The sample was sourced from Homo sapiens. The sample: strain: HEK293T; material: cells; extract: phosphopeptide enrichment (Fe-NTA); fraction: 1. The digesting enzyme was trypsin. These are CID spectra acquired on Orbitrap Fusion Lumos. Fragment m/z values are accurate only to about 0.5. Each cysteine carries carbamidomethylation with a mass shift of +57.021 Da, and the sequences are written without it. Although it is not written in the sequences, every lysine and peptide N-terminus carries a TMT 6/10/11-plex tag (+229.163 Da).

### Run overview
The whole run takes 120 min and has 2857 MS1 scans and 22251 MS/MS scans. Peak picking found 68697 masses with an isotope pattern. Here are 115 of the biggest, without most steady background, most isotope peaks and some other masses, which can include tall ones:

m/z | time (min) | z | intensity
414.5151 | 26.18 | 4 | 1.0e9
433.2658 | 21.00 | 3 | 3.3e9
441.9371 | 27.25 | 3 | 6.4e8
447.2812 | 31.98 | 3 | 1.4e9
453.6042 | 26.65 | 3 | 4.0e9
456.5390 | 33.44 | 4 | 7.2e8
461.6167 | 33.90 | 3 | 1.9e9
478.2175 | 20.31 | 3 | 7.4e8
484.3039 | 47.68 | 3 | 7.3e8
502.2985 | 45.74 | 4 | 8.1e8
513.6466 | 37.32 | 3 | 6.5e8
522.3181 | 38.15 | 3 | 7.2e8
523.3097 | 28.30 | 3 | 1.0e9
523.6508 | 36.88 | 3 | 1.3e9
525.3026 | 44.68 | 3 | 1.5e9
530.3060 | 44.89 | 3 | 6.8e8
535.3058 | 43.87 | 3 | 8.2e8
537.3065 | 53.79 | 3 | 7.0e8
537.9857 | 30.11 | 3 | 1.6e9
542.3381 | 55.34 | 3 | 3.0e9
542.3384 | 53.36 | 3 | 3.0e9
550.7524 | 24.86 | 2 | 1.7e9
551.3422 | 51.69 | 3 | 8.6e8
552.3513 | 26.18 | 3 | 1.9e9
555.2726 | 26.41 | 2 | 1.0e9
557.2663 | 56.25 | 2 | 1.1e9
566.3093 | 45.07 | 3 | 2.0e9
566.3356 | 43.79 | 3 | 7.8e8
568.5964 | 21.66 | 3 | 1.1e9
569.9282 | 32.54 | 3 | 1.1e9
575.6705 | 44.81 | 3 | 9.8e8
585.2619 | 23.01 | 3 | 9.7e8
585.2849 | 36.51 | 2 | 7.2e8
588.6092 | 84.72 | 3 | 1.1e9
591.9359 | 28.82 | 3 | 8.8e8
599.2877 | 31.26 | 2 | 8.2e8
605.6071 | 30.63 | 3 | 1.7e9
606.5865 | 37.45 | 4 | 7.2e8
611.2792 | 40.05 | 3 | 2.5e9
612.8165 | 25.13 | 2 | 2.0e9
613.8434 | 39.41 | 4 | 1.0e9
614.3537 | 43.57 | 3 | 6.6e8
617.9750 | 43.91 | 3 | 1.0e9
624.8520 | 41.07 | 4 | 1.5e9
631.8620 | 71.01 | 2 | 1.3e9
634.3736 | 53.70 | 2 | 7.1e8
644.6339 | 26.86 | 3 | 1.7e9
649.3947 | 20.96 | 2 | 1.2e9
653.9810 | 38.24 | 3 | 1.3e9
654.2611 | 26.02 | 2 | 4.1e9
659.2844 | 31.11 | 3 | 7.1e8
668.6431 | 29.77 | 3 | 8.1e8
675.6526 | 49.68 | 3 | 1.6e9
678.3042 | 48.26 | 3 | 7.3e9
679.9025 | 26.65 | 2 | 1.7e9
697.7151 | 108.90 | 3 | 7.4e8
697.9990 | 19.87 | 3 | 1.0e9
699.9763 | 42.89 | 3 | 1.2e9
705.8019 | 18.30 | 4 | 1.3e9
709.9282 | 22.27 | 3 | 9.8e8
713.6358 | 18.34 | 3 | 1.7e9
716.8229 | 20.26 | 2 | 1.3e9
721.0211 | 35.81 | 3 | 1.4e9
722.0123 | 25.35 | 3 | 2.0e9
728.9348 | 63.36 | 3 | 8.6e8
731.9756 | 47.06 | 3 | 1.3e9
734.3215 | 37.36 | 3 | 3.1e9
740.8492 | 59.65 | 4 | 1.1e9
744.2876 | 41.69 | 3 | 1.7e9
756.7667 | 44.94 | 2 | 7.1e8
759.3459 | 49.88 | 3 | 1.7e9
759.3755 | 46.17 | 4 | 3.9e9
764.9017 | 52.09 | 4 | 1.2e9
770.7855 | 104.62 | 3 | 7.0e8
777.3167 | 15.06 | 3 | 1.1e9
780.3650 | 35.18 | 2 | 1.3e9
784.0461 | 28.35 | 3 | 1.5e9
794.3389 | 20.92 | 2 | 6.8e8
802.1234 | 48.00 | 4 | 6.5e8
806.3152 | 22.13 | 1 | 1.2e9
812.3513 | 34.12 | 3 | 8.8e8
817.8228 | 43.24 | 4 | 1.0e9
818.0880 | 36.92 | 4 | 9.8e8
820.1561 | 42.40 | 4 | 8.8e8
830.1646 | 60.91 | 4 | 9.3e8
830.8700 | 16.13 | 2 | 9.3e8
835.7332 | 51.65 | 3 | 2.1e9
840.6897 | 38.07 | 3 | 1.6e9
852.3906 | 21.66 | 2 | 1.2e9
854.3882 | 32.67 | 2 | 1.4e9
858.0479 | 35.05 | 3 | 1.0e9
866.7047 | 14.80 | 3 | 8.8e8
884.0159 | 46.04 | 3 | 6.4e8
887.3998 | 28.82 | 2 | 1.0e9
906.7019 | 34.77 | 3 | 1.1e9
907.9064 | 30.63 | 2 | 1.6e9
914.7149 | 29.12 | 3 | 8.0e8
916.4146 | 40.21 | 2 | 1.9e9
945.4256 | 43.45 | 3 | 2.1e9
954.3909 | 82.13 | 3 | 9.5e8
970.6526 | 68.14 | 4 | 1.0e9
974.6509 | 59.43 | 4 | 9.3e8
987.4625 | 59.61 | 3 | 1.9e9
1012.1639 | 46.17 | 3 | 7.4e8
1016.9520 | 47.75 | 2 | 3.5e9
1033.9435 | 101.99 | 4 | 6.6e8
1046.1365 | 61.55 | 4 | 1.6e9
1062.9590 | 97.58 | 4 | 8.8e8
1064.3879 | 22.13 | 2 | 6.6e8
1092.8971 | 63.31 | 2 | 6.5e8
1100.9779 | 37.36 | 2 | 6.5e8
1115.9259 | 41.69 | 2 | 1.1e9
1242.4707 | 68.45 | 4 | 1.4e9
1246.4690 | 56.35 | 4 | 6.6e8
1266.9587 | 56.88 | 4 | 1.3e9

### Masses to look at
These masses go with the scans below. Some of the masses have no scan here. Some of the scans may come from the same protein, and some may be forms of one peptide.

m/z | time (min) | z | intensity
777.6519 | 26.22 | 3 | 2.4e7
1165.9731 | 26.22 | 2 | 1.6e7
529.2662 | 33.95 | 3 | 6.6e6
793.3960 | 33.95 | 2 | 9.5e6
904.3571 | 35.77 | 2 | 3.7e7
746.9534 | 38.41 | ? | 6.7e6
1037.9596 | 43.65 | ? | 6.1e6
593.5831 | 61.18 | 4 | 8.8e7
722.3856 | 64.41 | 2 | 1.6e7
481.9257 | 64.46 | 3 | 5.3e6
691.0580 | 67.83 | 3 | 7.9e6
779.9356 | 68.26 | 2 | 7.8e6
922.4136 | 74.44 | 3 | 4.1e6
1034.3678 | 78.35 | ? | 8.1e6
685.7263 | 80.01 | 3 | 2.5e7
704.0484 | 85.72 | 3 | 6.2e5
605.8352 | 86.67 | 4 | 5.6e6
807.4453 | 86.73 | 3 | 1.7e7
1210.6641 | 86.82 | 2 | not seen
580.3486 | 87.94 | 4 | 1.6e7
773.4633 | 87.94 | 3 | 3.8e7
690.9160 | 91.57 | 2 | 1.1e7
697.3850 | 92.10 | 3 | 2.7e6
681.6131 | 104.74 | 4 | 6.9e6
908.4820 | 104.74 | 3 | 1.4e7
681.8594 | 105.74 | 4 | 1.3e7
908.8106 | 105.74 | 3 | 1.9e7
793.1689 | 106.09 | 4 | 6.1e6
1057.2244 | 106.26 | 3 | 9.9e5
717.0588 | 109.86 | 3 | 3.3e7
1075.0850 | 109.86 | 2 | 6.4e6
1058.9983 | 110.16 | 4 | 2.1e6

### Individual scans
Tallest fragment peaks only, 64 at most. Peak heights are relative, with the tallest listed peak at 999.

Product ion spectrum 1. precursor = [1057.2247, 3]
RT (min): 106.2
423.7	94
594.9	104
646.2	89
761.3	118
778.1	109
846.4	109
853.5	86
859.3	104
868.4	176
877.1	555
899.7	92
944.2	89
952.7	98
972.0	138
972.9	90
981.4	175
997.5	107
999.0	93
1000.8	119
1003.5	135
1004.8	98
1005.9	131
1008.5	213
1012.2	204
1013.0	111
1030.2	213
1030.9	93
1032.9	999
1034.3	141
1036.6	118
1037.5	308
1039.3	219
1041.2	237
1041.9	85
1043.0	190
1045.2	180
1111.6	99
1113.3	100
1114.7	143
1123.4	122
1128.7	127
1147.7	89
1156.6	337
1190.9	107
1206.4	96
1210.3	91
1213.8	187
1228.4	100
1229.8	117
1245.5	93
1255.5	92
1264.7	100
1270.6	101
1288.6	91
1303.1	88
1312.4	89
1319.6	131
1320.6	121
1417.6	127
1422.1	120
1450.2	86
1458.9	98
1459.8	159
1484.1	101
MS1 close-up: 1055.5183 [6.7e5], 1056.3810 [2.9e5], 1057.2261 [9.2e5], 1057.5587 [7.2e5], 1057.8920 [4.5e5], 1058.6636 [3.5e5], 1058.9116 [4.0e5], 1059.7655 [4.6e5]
Putative peptide: GYLT(+79.97)DLNSMIPTHGGDINDIKK
Match confidence: strong
Source protein: Pre-mRNA-processing factor 6 (PRPF6, O94906)
Peak assignments:
846.4: y3
423.7: y3^2
594.9: y6^2
1156.6: y17^2
1213.8: y18^2
859.3: b5
646.2: b4-H3PO4
761.3: b5-H3PO4
1206.4: b9-H3PO4
1319.6: b10-H3PO4
1113.3: b19-H3PO4^2
877.1: y12^2 or b13^2
999.0: y14^2 or b17-H3PO4^2
1417.6: y9 or b10
1320.6: b10-H3PO4 iso1

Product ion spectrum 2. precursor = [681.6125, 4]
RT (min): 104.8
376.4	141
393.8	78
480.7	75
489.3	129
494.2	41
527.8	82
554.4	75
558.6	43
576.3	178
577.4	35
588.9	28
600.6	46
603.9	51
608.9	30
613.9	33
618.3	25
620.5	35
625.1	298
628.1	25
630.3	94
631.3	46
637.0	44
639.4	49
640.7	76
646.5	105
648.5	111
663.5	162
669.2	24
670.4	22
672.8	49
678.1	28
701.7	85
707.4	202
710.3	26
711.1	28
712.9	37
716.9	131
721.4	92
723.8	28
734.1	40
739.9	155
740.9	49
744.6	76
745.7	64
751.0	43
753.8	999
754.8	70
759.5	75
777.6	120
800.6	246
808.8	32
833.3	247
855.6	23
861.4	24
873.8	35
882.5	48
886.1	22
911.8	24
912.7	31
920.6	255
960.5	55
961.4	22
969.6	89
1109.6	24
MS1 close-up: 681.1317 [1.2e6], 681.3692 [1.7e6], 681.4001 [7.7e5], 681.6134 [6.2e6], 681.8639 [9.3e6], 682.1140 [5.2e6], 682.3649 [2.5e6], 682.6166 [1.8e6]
Putative peptide: FIQENVFVAANHNGS(+79.97)PLSIK
Match confidence: very strong
Source protein: Uridine 5'-monophosphate synthase (UMPS, P11172)
Peak assignments:
376.4: y1
489.3: y2
576.3: y3
759.5: y12^2
882.5: y14^2
618.3: b3
861.4: b5
960.5: b6
800.6: b12^2
886.1: b14^2
969.6: b15^2
855.6: y6-H3PO4
912.7: y7-H3PO4
920.6: b15-H3PO4^2
577.4: y3 iso1
961.4: b6 iso1

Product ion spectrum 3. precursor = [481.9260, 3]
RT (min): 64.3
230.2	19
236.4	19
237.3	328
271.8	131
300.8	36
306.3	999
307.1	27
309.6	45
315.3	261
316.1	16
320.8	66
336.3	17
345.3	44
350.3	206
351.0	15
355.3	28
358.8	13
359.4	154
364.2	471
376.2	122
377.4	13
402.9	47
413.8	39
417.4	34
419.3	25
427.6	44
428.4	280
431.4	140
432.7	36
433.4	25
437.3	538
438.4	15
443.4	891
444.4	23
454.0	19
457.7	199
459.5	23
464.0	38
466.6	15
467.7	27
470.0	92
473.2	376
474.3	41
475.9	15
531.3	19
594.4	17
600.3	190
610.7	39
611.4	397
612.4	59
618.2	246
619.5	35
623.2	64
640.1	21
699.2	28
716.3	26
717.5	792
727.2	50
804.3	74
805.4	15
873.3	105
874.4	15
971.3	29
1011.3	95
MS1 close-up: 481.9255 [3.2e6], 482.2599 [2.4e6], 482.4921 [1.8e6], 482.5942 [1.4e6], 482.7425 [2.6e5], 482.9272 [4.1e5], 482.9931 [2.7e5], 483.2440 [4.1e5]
Putative peptide: PFGSVSS(+79.97)PK
Match confidence: very strong
Source protein: PDZ and LIM domain protein 5 (PDLIM5, Q96HC4)
Peak assignments:
376.2: y1
473.2: y2
237.3: y2^2
640.1: y3
727.2: y4
364.2: y4^2
413.8: y5^2
457.7: y6^2
618.2: b4
309.6: b4^2
717.5: b5
359.4: b5^2
804.3: b6
402.9: b6^2
971.3: b7
623.2: y3-NH3
271.8: y3-H3PO4^2
315.3: y4-H3PO4^2
600.3: b4-H2O
350.3: b5-H2O^2
873.3: b7-H3PO4
437.3: b7-H3PO4^2
377.4: y1 iso1
805.4: b6 iso1
874.4: b7-H3PO4 iso1

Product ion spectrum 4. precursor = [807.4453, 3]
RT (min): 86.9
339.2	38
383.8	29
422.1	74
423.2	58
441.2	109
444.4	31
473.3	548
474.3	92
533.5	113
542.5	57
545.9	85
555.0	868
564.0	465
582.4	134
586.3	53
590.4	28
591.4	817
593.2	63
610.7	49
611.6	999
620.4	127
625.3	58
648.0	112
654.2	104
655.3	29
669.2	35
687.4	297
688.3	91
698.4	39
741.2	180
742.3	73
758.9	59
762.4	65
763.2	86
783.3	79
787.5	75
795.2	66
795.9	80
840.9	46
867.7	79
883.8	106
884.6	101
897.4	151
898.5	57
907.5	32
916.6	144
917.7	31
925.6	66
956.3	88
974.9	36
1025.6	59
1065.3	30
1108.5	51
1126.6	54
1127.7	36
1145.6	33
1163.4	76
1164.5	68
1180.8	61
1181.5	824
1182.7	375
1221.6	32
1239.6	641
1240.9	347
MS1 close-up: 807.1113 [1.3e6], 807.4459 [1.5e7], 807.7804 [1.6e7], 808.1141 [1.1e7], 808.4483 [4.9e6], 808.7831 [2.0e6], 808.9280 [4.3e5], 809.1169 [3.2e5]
Putative peptide: TIAATPIQTLPQSQST(+79.97)PK
Match confidence: strong
Source protein: POU domain, class 2, transcription factor 1 (POU2F1, P14859)
Peak assignments:
473.3: y2
654.2: y3
741.2: y4
956.3: y6
1181.5: y8
591.4: y8^2
648.0: y9^2
698.4: y10^2
762.4: y11^2
586.3: b4
687.4: b5
897.4: b7
1025.6: b8
1126.6: b9
564.0: b9^2
1239.6: b10
620.4: b10^2
883.8: b15^2
1163.4: y8-H2O
555.0: b9-H2O^2
1221.6: b10-H2O
611.6: b10-H2O^2
925.6: b16-H3PO4^2
474.3: y2 iso1
655.3: y3 iso1
688.3: b5 iso1
742.3: y4 iso1
898.5: b7 iso1
1127.7: b9 iso1

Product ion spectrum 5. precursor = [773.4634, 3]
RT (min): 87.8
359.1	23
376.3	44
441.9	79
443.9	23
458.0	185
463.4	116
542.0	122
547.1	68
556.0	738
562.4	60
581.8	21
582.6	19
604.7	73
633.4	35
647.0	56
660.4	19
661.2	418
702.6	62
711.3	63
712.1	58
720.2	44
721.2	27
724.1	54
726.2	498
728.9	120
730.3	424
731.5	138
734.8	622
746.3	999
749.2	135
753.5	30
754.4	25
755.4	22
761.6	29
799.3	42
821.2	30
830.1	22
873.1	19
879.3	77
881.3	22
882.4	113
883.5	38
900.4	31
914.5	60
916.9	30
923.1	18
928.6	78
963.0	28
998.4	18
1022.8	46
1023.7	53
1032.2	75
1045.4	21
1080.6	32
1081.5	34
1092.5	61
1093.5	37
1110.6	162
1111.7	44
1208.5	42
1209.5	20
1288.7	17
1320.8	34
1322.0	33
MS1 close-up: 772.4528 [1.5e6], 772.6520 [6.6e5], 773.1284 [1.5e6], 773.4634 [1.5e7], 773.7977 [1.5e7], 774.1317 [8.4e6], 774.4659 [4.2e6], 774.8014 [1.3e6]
Putative peptide: EVVKPVPITS(+79.97)PAVSK
Match confidence: very strong
Source protein: PDZ and LIM domain protein 5 (PDLIM5, Q96HC4)
Peak assignments:
376.3: y1
463.4: y2
562.4: y3
633.4: y4
730.3: y5
998.4: y7
1208.5: y9
914.5: b4
1110.6: b6
1320.8: b8
661.2: b8^2
928.6: b13^2
799.3: y6-H3PO4
900.4: y7-H3PO4
882.4: y13-H3PO4^2
746.3: b10-H3PO4^2
830.1: b12-H3PO4^2
923.1: b14-H3PO4^2
458.0: b4^2 or b2
731.5: y5 iso1
1209.5: y9 iso1
1322.0: b8 iso1

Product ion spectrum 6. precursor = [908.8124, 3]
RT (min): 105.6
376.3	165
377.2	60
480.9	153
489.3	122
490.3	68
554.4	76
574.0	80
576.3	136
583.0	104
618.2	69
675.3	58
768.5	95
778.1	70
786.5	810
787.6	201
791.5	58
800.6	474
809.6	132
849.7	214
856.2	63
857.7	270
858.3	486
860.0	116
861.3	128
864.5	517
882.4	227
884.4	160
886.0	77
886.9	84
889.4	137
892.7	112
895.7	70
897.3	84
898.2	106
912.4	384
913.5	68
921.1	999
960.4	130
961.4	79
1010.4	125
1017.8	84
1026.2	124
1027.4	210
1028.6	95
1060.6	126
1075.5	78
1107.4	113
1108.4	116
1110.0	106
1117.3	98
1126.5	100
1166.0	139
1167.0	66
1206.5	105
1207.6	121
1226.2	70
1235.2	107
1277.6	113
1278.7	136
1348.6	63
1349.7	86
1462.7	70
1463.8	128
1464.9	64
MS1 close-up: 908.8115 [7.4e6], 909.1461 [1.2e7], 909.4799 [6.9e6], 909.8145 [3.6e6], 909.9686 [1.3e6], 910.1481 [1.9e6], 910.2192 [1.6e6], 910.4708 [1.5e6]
Relative to scan 2, this peptide measures about 0.99 Da heavier. Recurring here: scan 2's b3, b5, b6, b12^2, y1, y2 and y3.
Putative peptide: FIQENVFVAANHN(+0.98)GS(+79.97)PLSIK
Match confidence: strong
Source protein: Uridine 5'-monophosphate synthase (UMPS, P11172)
Peak assignments:
376.3: y1
489.3: y2
576.3: y3
786.5: y5
1010.4: y7
809.6: y13^2
618.2: b3
861.3: b5
960.4: b6
1206.5: b8
1277.6: b9
1348.6: b10
1462.7: b11
800.6: b12^2
858.3: b13^2
886.9: b14^2
1075.5: b17^2
768.5: y5-H2O
912.4: y7-H3PO4
1027.4: y8-H3PO4
1108.4: y8-NH3
1349.7: y11-H3PO4
791.5: b12-H2O^2
921.1: b15-H3PO4^2
1026.2: b17-H3PO4^2
1126.5: b19-H3PO4^2
583.0: y9-H3PO4^2 or y14-H2O^3
1107.4: b7 or y8-H2O
787.6: y5 iso1
913.5: y7-H3PO4 iso1
961.4: b6 iso1
1028.6: y8-H3PO4 iso1

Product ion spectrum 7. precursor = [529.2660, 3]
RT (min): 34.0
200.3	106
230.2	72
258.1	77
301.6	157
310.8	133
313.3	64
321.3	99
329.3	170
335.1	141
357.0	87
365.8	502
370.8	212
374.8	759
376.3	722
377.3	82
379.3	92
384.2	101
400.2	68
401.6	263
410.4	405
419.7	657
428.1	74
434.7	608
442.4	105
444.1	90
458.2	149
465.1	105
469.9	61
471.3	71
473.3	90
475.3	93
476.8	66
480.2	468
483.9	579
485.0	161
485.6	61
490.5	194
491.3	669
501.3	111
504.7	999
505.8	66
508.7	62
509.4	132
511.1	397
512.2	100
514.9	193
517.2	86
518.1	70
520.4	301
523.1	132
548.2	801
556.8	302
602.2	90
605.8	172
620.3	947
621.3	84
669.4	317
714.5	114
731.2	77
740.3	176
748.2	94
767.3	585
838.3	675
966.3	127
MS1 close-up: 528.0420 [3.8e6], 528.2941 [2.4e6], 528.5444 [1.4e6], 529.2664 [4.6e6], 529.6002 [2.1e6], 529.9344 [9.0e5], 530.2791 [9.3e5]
Putative peptide: NET(+79.97)IAQEDK
Match confidence: very strong
Source protein: Nuclear pore complex protein Nup133 (NUP133, Q8WUM0)
Peak assignments:
376.3: y1
491.3: y2
620.3: y3
310.8: y3^2
374.8: y4^2
410.4: y5^2
767.3: b4
384.2: b4^2
838.3: b5
419.7: b5^2
966.3: b6
483.9: b6^2
548.2: b7^2
605.8: b8^2
669.4: b4-H3PO4
335.1: b4-H3PO4^2
370.8: b5-H3PO4^2
434.7: b6-H3PO4^2
473.3: b2 or y2-H2O
377.3: y1 iso1
621.3: y3 iso1

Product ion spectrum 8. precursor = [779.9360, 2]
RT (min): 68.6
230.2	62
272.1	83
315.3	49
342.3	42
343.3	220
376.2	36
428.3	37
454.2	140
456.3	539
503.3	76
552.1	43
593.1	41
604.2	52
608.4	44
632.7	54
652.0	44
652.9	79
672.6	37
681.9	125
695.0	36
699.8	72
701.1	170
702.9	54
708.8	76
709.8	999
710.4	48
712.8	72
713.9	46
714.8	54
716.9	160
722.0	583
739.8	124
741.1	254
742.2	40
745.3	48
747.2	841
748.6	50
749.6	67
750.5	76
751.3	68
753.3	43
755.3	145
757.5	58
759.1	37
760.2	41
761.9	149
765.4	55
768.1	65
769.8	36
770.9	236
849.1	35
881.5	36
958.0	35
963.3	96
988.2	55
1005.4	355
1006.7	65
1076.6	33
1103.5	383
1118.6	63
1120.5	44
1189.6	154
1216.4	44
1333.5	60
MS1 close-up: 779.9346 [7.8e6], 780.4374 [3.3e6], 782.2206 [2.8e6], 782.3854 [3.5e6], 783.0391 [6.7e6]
Putative peptide: LLPPVGTGRS(+79.97)PR
Match confidence: strong
Other contenders: LLPPVGT(+79.97)GRSPR (very weak)
Source protein: Uridine-cytidine kinase-like 1 (UCKL1, Q9NWZ5)
Peak assignments for the first candidate:
272.1: y2
753.3: y6
1006.7: y9
1103.5: y10
343.3: b1
456.3: b2
749.6: b5
1120.5: b9
1005.4: y10-H3PO4
1118.6: y11-H3PO4
1189.6: b10-H3PO4
315.3: a1
428.3: a2
770.9: precursor-H2O^2

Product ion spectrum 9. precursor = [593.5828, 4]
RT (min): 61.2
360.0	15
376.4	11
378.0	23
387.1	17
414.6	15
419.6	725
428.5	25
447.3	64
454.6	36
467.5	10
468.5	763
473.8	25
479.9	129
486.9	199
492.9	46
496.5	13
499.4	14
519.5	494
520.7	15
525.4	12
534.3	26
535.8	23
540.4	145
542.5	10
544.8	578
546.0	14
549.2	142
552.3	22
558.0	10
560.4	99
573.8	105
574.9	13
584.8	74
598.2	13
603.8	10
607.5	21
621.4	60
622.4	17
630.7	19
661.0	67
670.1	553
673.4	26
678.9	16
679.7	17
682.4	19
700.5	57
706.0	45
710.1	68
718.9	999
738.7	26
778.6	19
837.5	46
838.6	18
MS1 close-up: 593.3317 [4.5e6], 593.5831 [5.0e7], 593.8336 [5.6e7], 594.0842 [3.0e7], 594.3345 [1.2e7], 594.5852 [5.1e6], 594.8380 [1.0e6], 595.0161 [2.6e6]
Putative peptide: VAVVRT(+79.97)PPKS(+79.97)PSSAK
Match confidence: moderate
Other contenders: VAVVRTPPKS(+79.97)PS(+79.97)SAK (very weak)
Source protein: Microtubule-associated protein tau (MAPT, P10636)
Peak assignments for the first candidate:
534.3: y3
718.9: y9^2
479.9: y9^3
540.4: y10^3
468.5: b6^2
837.5: b6-H3PO4
419.6: b6-H3PO4^2
519.5: b10-H3PO4^3
670.1: y9-H3PO4^2 or y8^2
838.6: b6-H3PO4 iso1

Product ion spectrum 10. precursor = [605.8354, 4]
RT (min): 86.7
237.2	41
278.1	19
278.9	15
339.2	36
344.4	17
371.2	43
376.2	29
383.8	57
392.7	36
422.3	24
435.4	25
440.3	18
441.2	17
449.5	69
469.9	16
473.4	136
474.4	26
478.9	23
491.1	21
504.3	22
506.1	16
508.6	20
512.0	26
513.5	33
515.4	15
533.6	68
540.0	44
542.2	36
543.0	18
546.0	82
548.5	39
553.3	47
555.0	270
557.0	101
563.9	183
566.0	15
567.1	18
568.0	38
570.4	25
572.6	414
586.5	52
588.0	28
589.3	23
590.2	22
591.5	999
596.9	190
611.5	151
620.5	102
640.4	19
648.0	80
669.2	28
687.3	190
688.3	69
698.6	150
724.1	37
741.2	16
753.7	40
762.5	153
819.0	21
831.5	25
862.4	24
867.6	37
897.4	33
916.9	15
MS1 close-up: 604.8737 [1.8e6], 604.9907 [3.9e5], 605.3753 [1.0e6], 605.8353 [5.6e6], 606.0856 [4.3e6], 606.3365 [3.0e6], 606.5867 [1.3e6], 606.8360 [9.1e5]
The same neutral mass as scan 4, at another charge and at about the same time. Shared peaks include scan 4's b5, b9^2, b10^2, y2, y8^2, y9^2, y10^2 and y11^2.
Putative peptide: TIAATPIQTLPQSQST(+79.97)PK
Match confidence: moderate
Other contenders: TIAATPIQTLPQSQS(+79.97)TPK (very weak)
Source protein: POU domain, class 2, transcription factor 1 (POU2F1, P14859)
Peak assignments for the first candidate:
376.2: y1
473.4: y2
591.5: y8^2
648.0: y9^2
698.6: y10^2
762.5: y11^2
867.6: y13^2
586.5: b4
687.3: b5
563.9: b9^2
620.5: b10^2
555.0: b9-H2O^2
611.5: b10-H2O^2
474.4: y2 iso1
688.3: b5 iso1

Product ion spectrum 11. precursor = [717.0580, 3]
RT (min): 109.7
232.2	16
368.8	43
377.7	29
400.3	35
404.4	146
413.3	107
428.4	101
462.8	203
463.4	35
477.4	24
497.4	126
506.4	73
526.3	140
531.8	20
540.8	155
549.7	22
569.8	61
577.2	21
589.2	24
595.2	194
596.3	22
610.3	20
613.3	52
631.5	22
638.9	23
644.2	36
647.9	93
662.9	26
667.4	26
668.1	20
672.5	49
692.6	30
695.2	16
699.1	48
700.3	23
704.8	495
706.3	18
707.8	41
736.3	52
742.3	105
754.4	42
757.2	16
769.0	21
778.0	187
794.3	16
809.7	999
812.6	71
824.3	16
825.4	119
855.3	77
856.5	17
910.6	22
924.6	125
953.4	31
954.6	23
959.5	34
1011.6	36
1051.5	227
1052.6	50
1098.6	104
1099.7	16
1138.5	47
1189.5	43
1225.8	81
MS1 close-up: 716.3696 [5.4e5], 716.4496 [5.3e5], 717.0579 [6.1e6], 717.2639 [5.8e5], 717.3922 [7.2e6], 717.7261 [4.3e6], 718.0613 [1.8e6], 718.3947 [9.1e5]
Putative peptide: GLPLGSAVSSPVLFS(+79.97)PVGR
Match confidence: very strong
Source protein: Nuclear pore complex protein Nup133 (NUP133, Q8WUM0)
Peak assignments:
232.2: y2
595.2: y5
742.3: y6
855.3: y7
1051.5: y9
526.3: y9^2
1138.5: y10
569.8: y10^2
1225.8: y11
613.3: y11^2
662.9: y12^2
400.3: b2
610.3: b4
667.4: b5
754.4: b6
825.4: b7
413.3: b7^2
924.6: b8
462.8: b8^2
1011.6: b9
506.4: b9^2
1098.6: b10
647.9: b12^2
704.8: b13^2
959.5: b17^2
577.2: y5-H2O
644.2: y6-H3PO4
757.2: y7-H3PO4
856.5: y8-H3PO4
953.4: y9-H3PO4
477.4: y9-H3PO4^2
540.8: b10-H2O^2
638.9: b12-H2O^2
769.0: b14-H2O^2
812.6: b15-H3PO4^2
428.4: y4 or y7^2
778.0: b14^2 or y16-H3PO4^2
596.3: y5 iso1
1052.6: y9 iso1
1099.7: b10 iso1

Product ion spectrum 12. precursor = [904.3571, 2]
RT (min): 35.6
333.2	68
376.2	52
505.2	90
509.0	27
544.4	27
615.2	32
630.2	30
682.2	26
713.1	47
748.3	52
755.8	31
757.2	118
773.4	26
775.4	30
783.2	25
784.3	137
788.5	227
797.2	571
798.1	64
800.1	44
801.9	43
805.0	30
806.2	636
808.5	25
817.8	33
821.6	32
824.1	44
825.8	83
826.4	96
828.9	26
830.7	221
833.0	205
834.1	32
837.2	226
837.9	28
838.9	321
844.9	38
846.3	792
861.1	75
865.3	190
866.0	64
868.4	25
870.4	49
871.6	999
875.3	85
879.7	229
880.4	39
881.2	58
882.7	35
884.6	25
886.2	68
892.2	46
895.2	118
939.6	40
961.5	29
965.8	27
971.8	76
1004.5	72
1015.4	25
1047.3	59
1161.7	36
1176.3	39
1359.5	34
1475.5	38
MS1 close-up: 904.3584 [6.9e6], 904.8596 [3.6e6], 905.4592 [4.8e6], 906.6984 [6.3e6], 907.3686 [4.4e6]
Putative peptide: T(+79.97)AS(+79.97)GSSVTS(+79.97)LDGTR
Match confidence: very weak
Other contenders: TAS(+79.97)GSS(+79.97)VTS(+79.97)LDGTR (very weak); TASGS(+79.97)S(+79.97)VTS(+79.97)LDGTR (very weak)
Source protein: Protein NDRG1 (NDRG1, Q92597), if the peptide is right
Peak assignments for the first candidate:
333.2: y3
1015.4: y9
880.4: b6
1475.5: b11
544.4: y5-NH3
630.2: y6-H3PO4
1004.5: y10-H3PO4
775.4: b5-H2O
881.2: b7-H3PO4
895.2: precursor-H2O^2

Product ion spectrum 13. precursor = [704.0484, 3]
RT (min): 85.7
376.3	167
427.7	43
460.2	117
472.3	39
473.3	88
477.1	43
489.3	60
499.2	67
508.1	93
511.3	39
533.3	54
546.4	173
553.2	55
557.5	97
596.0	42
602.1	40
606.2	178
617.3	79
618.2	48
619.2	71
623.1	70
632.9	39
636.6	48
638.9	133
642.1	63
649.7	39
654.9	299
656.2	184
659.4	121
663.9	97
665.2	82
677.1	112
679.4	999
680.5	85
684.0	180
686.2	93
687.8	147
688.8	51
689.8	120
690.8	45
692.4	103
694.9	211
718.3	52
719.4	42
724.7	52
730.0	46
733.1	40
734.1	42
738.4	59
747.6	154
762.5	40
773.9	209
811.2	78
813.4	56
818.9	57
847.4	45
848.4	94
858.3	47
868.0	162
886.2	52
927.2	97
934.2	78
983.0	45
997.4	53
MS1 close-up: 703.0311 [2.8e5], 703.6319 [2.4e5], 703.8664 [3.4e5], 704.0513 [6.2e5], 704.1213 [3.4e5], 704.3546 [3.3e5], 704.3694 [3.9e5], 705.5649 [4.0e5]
Putative peptide: NQSLGQS(+79.97)APSLTAGLK
Match confidence: weak
Other contenders: NQS(+79.97)LGQSAPSLTAGLK (very weak); NQSLGQSAPS(+79.97)LTAGLK (very weak)
Source protein: Microtubule-associated serine/threonine-protein kinase 2 (MAST2, Q6P0Q8)
Peak assignments for the first candidate:
376.3: y1
489.3: y2
546.4: y3
472.3: b2
747.6: b12^2
868.0: b15^2
687.8: b11-H2O^2
773.9: b13-H2O^2
762.5: b14-H3PO4^2

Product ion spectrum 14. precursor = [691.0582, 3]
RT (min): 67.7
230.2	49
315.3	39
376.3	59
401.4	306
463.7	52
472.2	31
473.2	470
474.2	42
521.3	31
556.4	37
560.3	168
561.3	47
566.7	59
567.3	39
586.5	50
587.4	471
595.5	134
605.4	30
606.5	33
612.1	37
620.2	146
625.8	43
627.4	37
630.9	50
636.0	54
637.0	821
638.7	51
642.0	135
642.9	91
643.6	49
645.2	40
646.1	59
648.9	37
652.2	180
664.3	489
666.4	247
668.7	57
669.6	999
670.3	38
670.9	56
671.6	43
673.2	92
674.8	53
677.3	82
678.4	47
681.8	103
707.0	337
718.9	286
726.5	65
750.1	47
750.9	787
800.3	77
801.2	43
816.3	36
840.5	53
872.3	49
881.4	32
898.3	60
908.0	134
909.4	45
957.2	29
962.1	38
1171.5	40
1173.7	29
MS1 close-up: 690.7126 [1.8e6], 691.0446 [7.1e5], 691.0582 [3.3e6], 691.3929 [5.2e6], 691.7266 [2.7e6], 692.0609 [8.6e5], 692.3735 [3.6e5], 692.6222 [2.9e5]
Putative peptide: AYGVPVKPM(+15.99)T(+79.97)PK
Match confidence: very strong
Source protein: Cyclin-dependent kinase 10 (CDK10, Q15131)
Peak assignments:
376.3: y1
473.2: y2
401.4: y4^2
898.3: y5
726.5: y8^2
521.3: b3
620.2: b4
816.3: b6
1173.7: b7
587.4: b7^2
636.0: b8^2
556.4: y3-H3PO4
677.3: y8-H3PO4^2
750.9: b10-H3PO4^2
474.2: y2 iso1

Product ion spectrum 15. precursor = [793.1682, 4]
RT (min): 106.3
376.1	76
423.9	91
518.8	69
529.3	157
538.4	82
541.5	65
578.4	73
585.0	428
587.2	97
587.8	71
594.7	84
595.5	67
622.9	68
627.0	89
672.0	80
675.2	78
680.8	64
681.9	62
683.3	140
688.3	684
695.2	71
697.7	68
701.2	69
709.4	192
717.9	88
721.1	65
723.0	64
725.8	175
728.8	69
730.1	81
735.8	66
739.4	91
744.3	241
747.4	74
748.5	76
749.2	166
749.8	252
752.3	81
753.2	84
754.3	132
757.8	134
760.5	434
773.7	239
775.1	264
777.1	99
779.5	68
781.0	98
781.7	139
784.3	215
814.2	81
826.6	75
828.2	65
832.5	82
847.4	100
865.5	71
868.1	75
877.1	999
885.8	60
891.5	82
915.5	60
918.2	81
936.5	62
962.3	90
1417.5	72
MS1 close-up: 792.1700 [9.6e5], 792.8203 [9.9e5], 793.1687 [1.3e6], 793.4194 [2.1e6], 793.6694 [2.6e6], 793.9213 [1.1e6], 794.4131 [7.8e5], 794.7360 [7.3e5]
Putative peptide: GYLTDLNS(+79.97)MIPTHGGDINDIKK
Match confidence: weak
Other contenders: GY(+79.97)LTDLNSMIPTHGGDINDIKK (weak); GYLT(+79.97)DLNSMIPTHGGDINDIKK (very weak)
Source protein: Pre-mRNA-processing factor 6 (PRPF6, O94906)
Peak assignments for the first candidate:
376.1: y1
423.9: y3^2
585.0: y12^3
622.9: y13^3
760.5: y16^3
779.5: b5
1417.5: b10
757.8: b11^2
538.4: y5^2 or b8-H3PO4^2
877.1: b13^2 or y12^2

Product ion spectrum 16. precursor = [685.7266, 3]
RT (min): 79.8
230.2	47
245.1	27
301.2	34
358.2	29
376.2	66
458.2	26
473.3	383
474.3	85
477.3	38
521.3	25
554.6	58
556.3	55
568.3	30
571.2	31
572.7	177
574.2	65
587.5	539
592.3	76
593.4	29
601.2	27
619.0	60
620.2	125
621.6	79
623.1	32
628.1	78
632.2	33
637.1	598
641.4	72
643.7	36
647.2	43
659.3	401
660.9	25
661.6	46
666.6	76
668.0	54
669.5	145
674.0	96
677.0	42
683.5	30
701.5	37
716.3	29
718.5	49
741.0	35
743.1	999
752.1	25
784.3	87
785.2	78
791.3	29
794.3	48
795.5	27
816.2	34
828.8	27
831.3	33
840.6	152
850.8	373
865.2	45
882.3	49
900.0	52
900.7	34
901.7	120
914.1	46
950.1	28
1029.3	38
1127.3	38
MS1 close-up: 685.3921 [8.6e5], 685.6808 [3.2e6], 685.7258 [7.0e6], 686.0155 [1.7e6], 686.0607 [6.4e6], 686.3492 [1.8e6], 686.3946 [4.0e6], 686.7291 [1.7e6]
Against scan 14, the neutral mass is about 15.99 Da lighter. The peaks in common include scan 14's b3, b7^2, y1 and y2. Moved by the same mass: that scan's y5 to 882.3.
Putative peptide: AYGVPVKPMT(+79.97)PK
Match confidence: very strong
Source protein: Cyclin-dependent kinase 10 (CDK10, Q15131)
Peak assignments:
376.2: y1
473.3: y2
882.3: y5
301.2: b1
521.3: b3
587.5: b7^2
701.5: b9^2
840.6: b11^2
358.2: y1-H2O
556.3: y3-H3PO4
784.3: y5-H3PO4
743.1: b10-H3PO4^2
791.3: b11-H3PO4^2
620.2: b4 or y6^2
669.5: y8-H3PO4^2 or y7^2
474.3: y2 iso1

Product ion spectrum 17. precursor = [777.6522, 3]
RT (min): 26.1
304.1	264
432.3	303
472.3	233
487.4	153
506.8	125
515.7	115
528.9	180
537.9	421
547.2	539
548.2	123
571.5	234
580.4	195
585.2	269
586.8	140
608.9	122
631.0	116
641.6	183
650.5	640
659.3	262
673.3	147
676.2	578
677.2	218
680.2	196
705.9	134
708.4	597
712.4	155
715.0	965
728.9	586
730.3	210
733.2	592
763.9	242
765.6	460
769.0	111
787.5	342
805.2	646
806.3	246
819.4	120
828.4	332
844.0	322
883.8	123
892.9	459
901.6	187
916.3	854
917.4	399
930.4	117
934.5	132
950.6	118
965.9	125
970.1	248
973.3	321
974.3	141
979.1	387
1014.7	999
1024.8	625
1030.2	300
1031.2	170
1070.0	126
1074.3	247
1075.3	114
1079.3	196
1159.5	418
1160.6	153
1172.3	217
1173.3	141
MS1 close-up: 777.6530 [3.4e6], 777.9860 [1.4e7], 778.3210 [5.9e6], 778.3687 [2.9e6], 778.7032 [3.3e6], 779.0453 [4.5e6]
Putative peptide: LESGGGGEGGEGT(+79.97)EEEDGAER
Match confidence: very strong
Source protein: Protein arginine N-methyltransferase 6 (PRMT6, Q96LA8)
Peak assignments:
304.1: y2
432.3: y4
547.2: y5
676.2: y6
805.2: y7
934.5: y8
1172.3: y10
586.8: y10^2
680.2: y12^2
708.4: y13^2
472.3: b2
673.3: b5
730.3: b6
787.5: b7
916.3: b8
973.3: b9
515.7: b10^2
1159.5: b11
580.4: b11^2
608.9: b12^2
828.4: b15^2
892.9: b16^2
950.6: b17^2
979.1: b18^2
1014.7: b19^2
1079.3: b20^2
1074.3: y10-H3PO4
537.9: y10-H3PO4^2
631.0: y12-H3PO4^2
506.8: b10-H2O^2
650.5: b13-H3PO4^2
715.0: b14-H3PO4^2
819.4: b15-H2O^2
844.0: b16-H3PO4^2
883.8: b16-H2O^2
901.6: b17-H3PO4^2
1070.0: b20-H2O^2
659.3: y13-H3PO4^2 or y6-NH3
763.9: b14^2 or y14-H2O^2
930.4: y19^2 or b18-H3PO4^2
1030.2: b20-H3PO4^2 or b10
548.2: y5 iso1
677.2: y6 iso1
806.3: y7 iso1
917.4: b8 iso1
974.3: b9 iso1
1075.3: y10-H3PO4 iso1
1160.6: b11 iso1
1173.3: y10 iso1

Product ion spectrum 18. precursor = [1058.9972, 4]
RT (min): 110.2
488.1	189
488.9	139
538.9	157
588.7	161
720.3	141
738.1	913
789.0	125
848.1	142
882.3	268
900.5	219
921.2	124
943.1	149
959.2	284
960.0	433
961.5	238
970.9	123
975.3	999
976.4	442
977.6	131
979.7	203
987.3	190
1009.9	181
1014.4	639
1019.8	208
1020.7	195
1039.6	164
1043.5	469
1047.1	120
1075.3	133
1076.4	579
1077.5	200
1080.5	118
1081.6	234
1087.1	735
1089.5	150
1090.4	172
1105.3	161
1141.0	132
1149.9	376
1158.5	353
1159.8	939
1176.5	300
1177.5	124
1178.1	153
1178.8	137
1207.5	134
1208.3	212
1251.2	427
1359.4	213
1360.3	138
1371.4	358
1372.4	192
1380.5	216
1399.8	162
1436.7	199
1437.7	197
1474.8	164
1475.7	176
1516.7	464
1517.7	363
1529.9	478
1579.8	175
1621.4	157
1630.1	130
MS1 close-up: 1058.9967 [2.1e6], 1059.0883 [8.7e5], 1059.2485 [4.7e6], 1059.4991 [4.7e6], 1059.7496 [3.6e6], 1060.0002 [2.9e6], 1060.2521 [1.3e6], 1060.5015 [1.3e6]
Putative peptide: QTQFGGLNTPYPGGLNT(+79.97)PYPGGMTPGLMTPGTGELDMR
Match confidence: weak
Other contenders: QTQFGGLNTPY(+79.97)PGGLNTPYPGGMTPGLMTPGTGELDMR (very weak); QTQFGGLNTPYPGGLNTPY(+79.97)PGGMTPGLMTPGTGELDMR (very weak)
Source protein: Pre-mRNA-processing factor 6 (PRPF6, O94906), if the peptide is right
Peak assignments for the first candidate:
720.3: y6
975.3: y9
488.1: y9^2
1076.4: y10
1207.5: y11
1474.8: y14
882.3: y17^2
959.2: y19^2
1089.5: y21^2
1579.8: y30^2
961.5: b7
1075.3: b8
1176.5: b9
1436.7: b11
1380.5: b24^2
1630.1: b29^2
1080.5: y21-H2O^2
1516.7: b12-NH3
1371.4: b24-H2O^2
976.4: y9 iso1
1077.5: y10 iso1
1177.5: b9 iso1
1437.7: b11 iso1
1475.7: y14 iso1
1517.7: b12-NH3 iso1

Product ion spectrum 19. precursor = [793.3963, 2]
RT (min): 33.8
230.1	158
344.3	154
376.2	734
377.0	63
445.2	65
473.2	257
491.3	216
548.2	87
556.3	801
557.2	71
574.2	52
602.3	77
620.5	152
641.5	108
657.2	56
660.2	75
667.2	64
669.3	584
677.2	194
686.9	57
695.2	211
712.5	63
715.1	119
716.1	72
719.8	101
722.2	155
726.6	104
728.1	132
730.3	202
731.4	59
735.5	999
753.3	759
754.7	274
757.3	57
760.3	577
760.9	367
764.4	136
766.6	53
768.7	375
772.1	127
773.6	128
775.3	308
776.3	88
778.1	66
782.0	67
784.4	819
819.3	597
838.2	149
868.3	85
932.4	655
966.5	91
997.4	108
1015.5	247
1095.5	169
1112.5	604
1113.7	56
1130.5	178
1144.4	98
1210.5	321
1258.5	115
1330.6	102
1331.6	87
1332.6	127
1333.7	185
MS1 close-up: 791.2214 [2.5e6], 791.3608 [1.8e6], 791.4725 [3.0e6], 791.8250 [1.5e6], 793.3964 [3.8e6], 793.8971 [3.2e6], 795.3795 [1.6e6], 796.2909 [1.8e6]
The same neutral mass as scan 7, in a different charge state and at about the same time. The peaks in common include scan 7's b5, b6, y1 and y2.
Putative peptide: NET(+79.97)IAQEDK
Match confidence: very strong
Source protein: Nuclear pore complex protein Nup133 (NUP133, Q8WUM0)
Peak assignments:
376.2: y1
491.3: y2
819.3: y5
932.4: y6
344.3: b1
473.2: b2
838.2: b5
966.5: b6
1095.5: b7
1210.5: b8
602.3: y3-H2O
730.3: y4-H2O
1015.5: y7-H3PO4
1144.4: y8-H3PO4
556.3: b3-H3PO4
669.3: b4-H3PO4
868.3: b6-H3PO4
997.4: b7-H3PO4
1112.5: b8-H3PO4
445.2: a2
784.4: precursor-H2O^2
1113.7: b8-H3PO4 iso1

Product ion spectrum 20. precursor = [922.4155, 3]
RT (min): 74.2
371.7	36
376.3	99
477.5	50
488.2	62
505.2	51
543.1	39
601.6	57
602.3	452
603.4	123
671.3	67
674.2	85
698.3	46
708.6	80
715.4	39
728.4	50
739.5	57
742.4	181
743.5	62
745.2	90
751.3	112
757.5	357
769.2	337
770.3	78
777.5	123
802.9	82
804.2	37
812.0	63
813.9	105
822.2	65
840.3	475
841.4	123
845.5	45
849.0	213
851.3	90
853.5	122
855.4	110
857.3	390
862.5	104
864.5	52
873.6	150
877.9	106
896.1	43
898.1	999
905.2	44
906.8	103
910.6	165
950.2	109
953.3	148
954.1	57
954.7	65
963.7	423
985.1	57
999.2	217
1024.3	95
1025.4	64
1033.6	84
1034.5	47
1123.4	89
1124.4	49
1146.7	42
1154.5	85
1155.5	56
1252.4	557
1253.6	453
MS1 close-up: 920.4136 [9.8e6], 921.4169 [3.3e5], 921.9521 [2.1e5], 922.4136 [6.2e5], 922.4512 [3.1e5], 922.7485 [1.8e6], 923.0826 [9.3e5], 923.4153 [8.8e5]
Putative peptide: unidentified

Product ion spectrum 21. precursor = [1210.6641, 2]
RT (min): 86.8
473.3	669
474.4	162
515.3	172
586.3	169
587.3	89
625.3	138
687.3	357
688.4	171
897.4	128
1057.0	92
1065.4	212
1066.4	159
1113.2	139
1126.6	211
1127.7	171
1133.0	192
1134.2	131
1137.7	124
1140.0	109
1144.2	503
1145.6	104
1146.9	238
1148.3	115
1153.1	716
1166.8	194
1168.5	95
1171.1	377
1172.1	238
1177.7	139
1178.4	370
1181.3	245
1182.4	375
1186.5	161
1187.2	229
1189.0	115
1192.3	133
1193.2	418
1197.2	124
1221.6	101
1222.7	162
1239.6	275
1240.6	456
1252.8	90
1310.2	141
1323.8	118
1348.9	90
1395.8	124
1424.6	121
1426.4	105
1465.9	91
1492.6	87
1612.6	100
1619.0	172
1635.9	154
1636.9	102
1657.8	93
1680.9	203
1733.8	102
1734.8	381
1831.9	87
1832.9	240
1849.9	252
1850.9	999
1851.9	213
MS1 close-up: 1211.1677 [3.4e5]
Same neutral mass as scan 4, in a different charge state and at about the same time. Shared peaks include scan 4's b4, b5, b7, b9, b10 and y2.
Putative peptide: TIAATPIQTLPQSQST(+79.97)PK
Match confidence: moderate
Other contenders: TIAATPIQTLPQSQS(+79.97)TPK (very weak); TIAATPIQTLPQS(+79.97)QSTPK (very weak)
Source protein: POU domain, class 2, transcription factor 1 (POU2F1, P14859)
Peak assignments for the first candidate:
473.3: y2
1395.8: y10
1733.8: y13
515.3: b3
586.3: b4
687.3: b5
897.4: b7
1126.6: b9
1239.6: b10
1635.9: y13-H3PO4
1221.6: b10-H2O
1222.7: b10-NH3
1849.9: b16-H3PO4
474.4: y2 iso1
688.4: b5 iso1
1127.7: b9 iso1

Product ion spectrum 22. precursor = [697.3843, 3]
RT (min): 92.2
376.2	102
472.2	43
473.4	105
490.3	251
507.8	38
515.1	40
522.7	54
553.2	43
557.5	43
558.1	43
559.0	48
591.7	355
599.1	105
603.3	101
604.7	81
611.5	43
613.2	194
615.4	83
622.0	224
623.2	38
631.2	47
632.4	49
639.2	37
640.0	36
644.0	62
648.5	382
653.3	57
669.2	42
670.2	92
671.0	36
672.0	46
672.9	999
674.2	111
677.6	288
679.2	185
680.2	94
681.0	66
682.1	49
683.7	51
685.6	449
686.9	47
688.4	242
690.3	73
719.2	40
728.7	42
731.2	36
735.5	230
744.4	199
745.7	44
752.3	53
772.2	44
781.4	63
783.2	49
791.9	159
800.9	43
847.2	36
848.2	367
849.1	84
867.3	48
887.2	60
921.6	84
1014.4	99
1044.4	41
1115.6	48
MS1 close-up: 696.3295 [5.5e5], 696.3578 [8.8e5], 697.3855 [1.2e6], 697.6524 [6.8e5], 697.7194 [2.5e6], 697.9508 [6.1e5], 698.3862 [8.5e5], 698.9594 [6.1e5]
Putative peptide: AS(+79.97)PGLLPVANGNSLNK
Match confidence: very strong
Source protein: Myocyte-specific enhancer factor 2D (MEF2D, Q14814)
Peak assignments:
376.2: y1
490.3: y2
603.3: y3
690.3: y4
622.0: y10^2
848.2: b6
1044.4: b8
522.7: b8^2
1115.6: b9
615.4: b10^2
744.4: b13^2
800.9: b14^2
472.2: y2-H2O
791.9: b14-H2O^2
849.1: b6 iso1

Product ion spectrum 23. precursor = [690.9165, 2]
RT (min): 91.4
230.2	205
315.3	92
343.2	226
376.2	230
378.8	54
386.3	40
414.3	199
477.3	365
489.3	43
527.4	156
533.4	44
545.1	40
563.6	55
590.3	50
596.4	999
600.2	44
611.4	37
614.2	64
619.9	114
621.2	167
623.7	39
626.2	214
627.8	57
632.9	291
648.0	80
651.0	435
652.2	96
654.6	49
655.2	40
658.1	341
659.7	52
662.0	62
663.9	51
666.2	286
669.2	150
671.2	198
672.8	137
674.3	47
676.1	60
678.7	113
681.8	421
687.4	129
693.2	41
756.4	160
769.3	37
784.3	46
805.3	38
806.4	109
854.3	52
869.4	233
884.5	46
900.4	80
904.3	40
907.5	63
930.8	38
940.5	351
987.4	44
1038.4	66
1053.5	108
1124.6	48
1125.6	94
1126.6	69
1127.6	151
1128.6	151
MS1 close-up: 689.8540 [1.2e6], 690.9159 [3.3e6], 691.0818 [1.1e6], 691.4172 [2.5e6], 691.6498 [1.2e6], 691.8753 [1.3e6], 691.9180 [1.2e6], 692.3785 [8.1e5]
Putative peptide: IALS(+79.97)PITK
Match confidence: very strong
Source protein: Nuclear pore complex protein Nup133 (NUP133, Q8WUM0)
Peak assignments:
376.2: y1
477.3: y2
590.3: y3
687.4: y4
854.3: y5
1038.4: y7
343.2: b1
414.3: b2
527.4: b3
756.4: y5-H3PO4
378.8: y5-H3PO4^2
869.4: y6-H3PO4
940.5: y7-H3PO4
596.4: b4-H3PO4
806.4: b6-H3PO4
907.5: b7-H3PO4
315.3: a1
386.3: a2
681.8: precursor-H2O^2

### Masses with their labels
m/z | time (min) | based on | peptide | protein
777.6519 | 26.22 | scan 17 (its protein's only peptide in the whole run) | LESGGGGEGGEGT(+79.97)EEEDGAER | PRMT6 (rests on one peptide)
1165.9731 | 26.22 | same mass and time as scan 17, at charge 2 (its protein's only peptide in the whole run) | LESGGGGEGGEGT(+79.97)EEEDGAER | PRMT6 (rests on one peptide)
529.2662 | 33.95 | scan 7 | NET(+79.97)IAQEDK | NUP133
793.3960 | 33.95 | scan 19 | NET(+79.97)IAQEDK | NUP133
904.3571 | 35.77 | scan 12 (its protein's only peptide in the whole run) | T(+79.97)AS(+79.97)GSSVTS(+79.97)LDGTR (only a guess) | NDRG1, if the peptide is right (rests on one peptide)
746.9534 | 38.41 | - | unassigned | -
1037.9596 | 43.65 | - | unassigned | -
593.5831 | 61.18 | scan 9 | VAVVRT(+79.97)PPKS(+79.97)PSSAK (site uncertain) | MAPT
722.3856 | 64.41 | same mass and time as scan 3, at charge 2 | PFGSVSS(+79.97)PK | PDLIM5
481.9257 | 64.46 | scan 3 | PFGSVSS(+79.97)PK | PDLIM5
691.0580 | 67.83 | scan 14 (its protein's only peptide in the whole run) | AYGVPVKPM(+15.99)T(+79.97)PK | CDK10 (rests on one peptide)
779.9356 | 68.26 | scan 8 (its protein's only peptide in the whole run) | LLPPVGTGRS(+79.97)PR (site uncertain) | UCKL1 (rests on one peptide)
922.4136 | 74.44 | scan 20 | unassigned | -
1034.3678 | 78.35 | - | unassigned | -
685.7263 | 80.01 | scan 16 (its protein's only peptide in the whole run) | AYGVPVKPMT(+79.97)PK | CDK10 (rests on one peptide)
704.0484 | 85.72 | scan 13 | NQSLGQS(+79.97)APSLTAGLK (site uncertain) | MAST2
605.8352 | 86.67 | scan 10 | TIAATPIQTLPQSQST(+79.97)PK (site uncertain) | POU2F1
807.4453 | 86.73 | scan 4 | TIAATPIQTLPQSQST(+79.97)PK | POU2F1
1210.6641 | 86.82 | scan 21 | TIAATPIQTLPQSQST(+79.97)PK (site uncertain) | POU2F1
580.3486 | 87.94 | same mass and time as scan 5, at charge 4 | EVVKPVPITS(+79.97)PAVSK | PDLIM5
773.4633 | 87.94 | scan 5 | EVVKPVPITS(+79.97)PAVSK | PDLIM5
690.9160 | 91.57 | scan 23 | IALS(+79.97)PITK | NUP133
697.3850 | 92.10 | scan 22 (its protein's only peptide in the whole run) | AS(+79.97)PGLLPVANGNSLNK | MEF2D (rests on one peptide)
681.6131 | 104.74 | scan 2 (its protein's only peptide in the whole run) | FIQENVFVAANHNGS(+79.97)PLSIK | UMPS (rests on one peptide)
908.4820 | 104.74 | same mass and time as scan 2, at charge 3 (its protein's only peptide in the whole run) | FIQENVFVAANHNGS(+79.97)PLSIK | UMPS (rests on one peptide)
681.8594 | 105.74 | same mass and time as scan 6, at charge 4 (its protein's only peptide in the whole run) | FIQENVFVAANHN(+0.98)GS(+79.97)PLSIK | UMPS (rests on one peptide)
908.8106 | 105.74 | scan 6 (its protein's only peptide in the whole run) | FIQENVFVAANHN(+0.98)GS(+79.97)PLSIK | UMPS (rests on one peptide)
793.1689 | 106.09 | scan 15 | GYLTDLNS(+79.97)MIPTHGGDINDIKK (site uncertain) | PRPF6
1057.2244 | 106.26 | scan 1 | GYLT(+79.97)DLNSMIPTHGGDINDIKK | PRPF6
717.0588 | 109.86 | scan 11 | GLPLGSAVSSPVLFS(+79.97)PVGR | NUP133
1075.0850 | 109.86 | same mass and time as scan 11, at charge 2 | GLPLGSAVSSPVLFS(+79.97)PVGR | NUP133
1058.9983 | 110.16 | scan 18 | QTQFGGLNTPYPGGLNT(+79.97)PYPGGMTPGLMTPGTGELDMR (uncertain) | PRPF6, if the peptide is right

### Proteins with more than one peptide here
- Scans 3 and 5: 2 peptides of PDZ and LIM domain protein 5 (PDLIM5, Q96HC4). These scans cover residues 102-116 and 131-139 of its 596 residues.
- Scans 7, 11, 19 and 23: 3 peptides of Nuclear pore complex protein Nup133 (NUP133, Q8WUM0). These scans cover residues 36-54, 128-135 and 510-518 of its 1156 residues.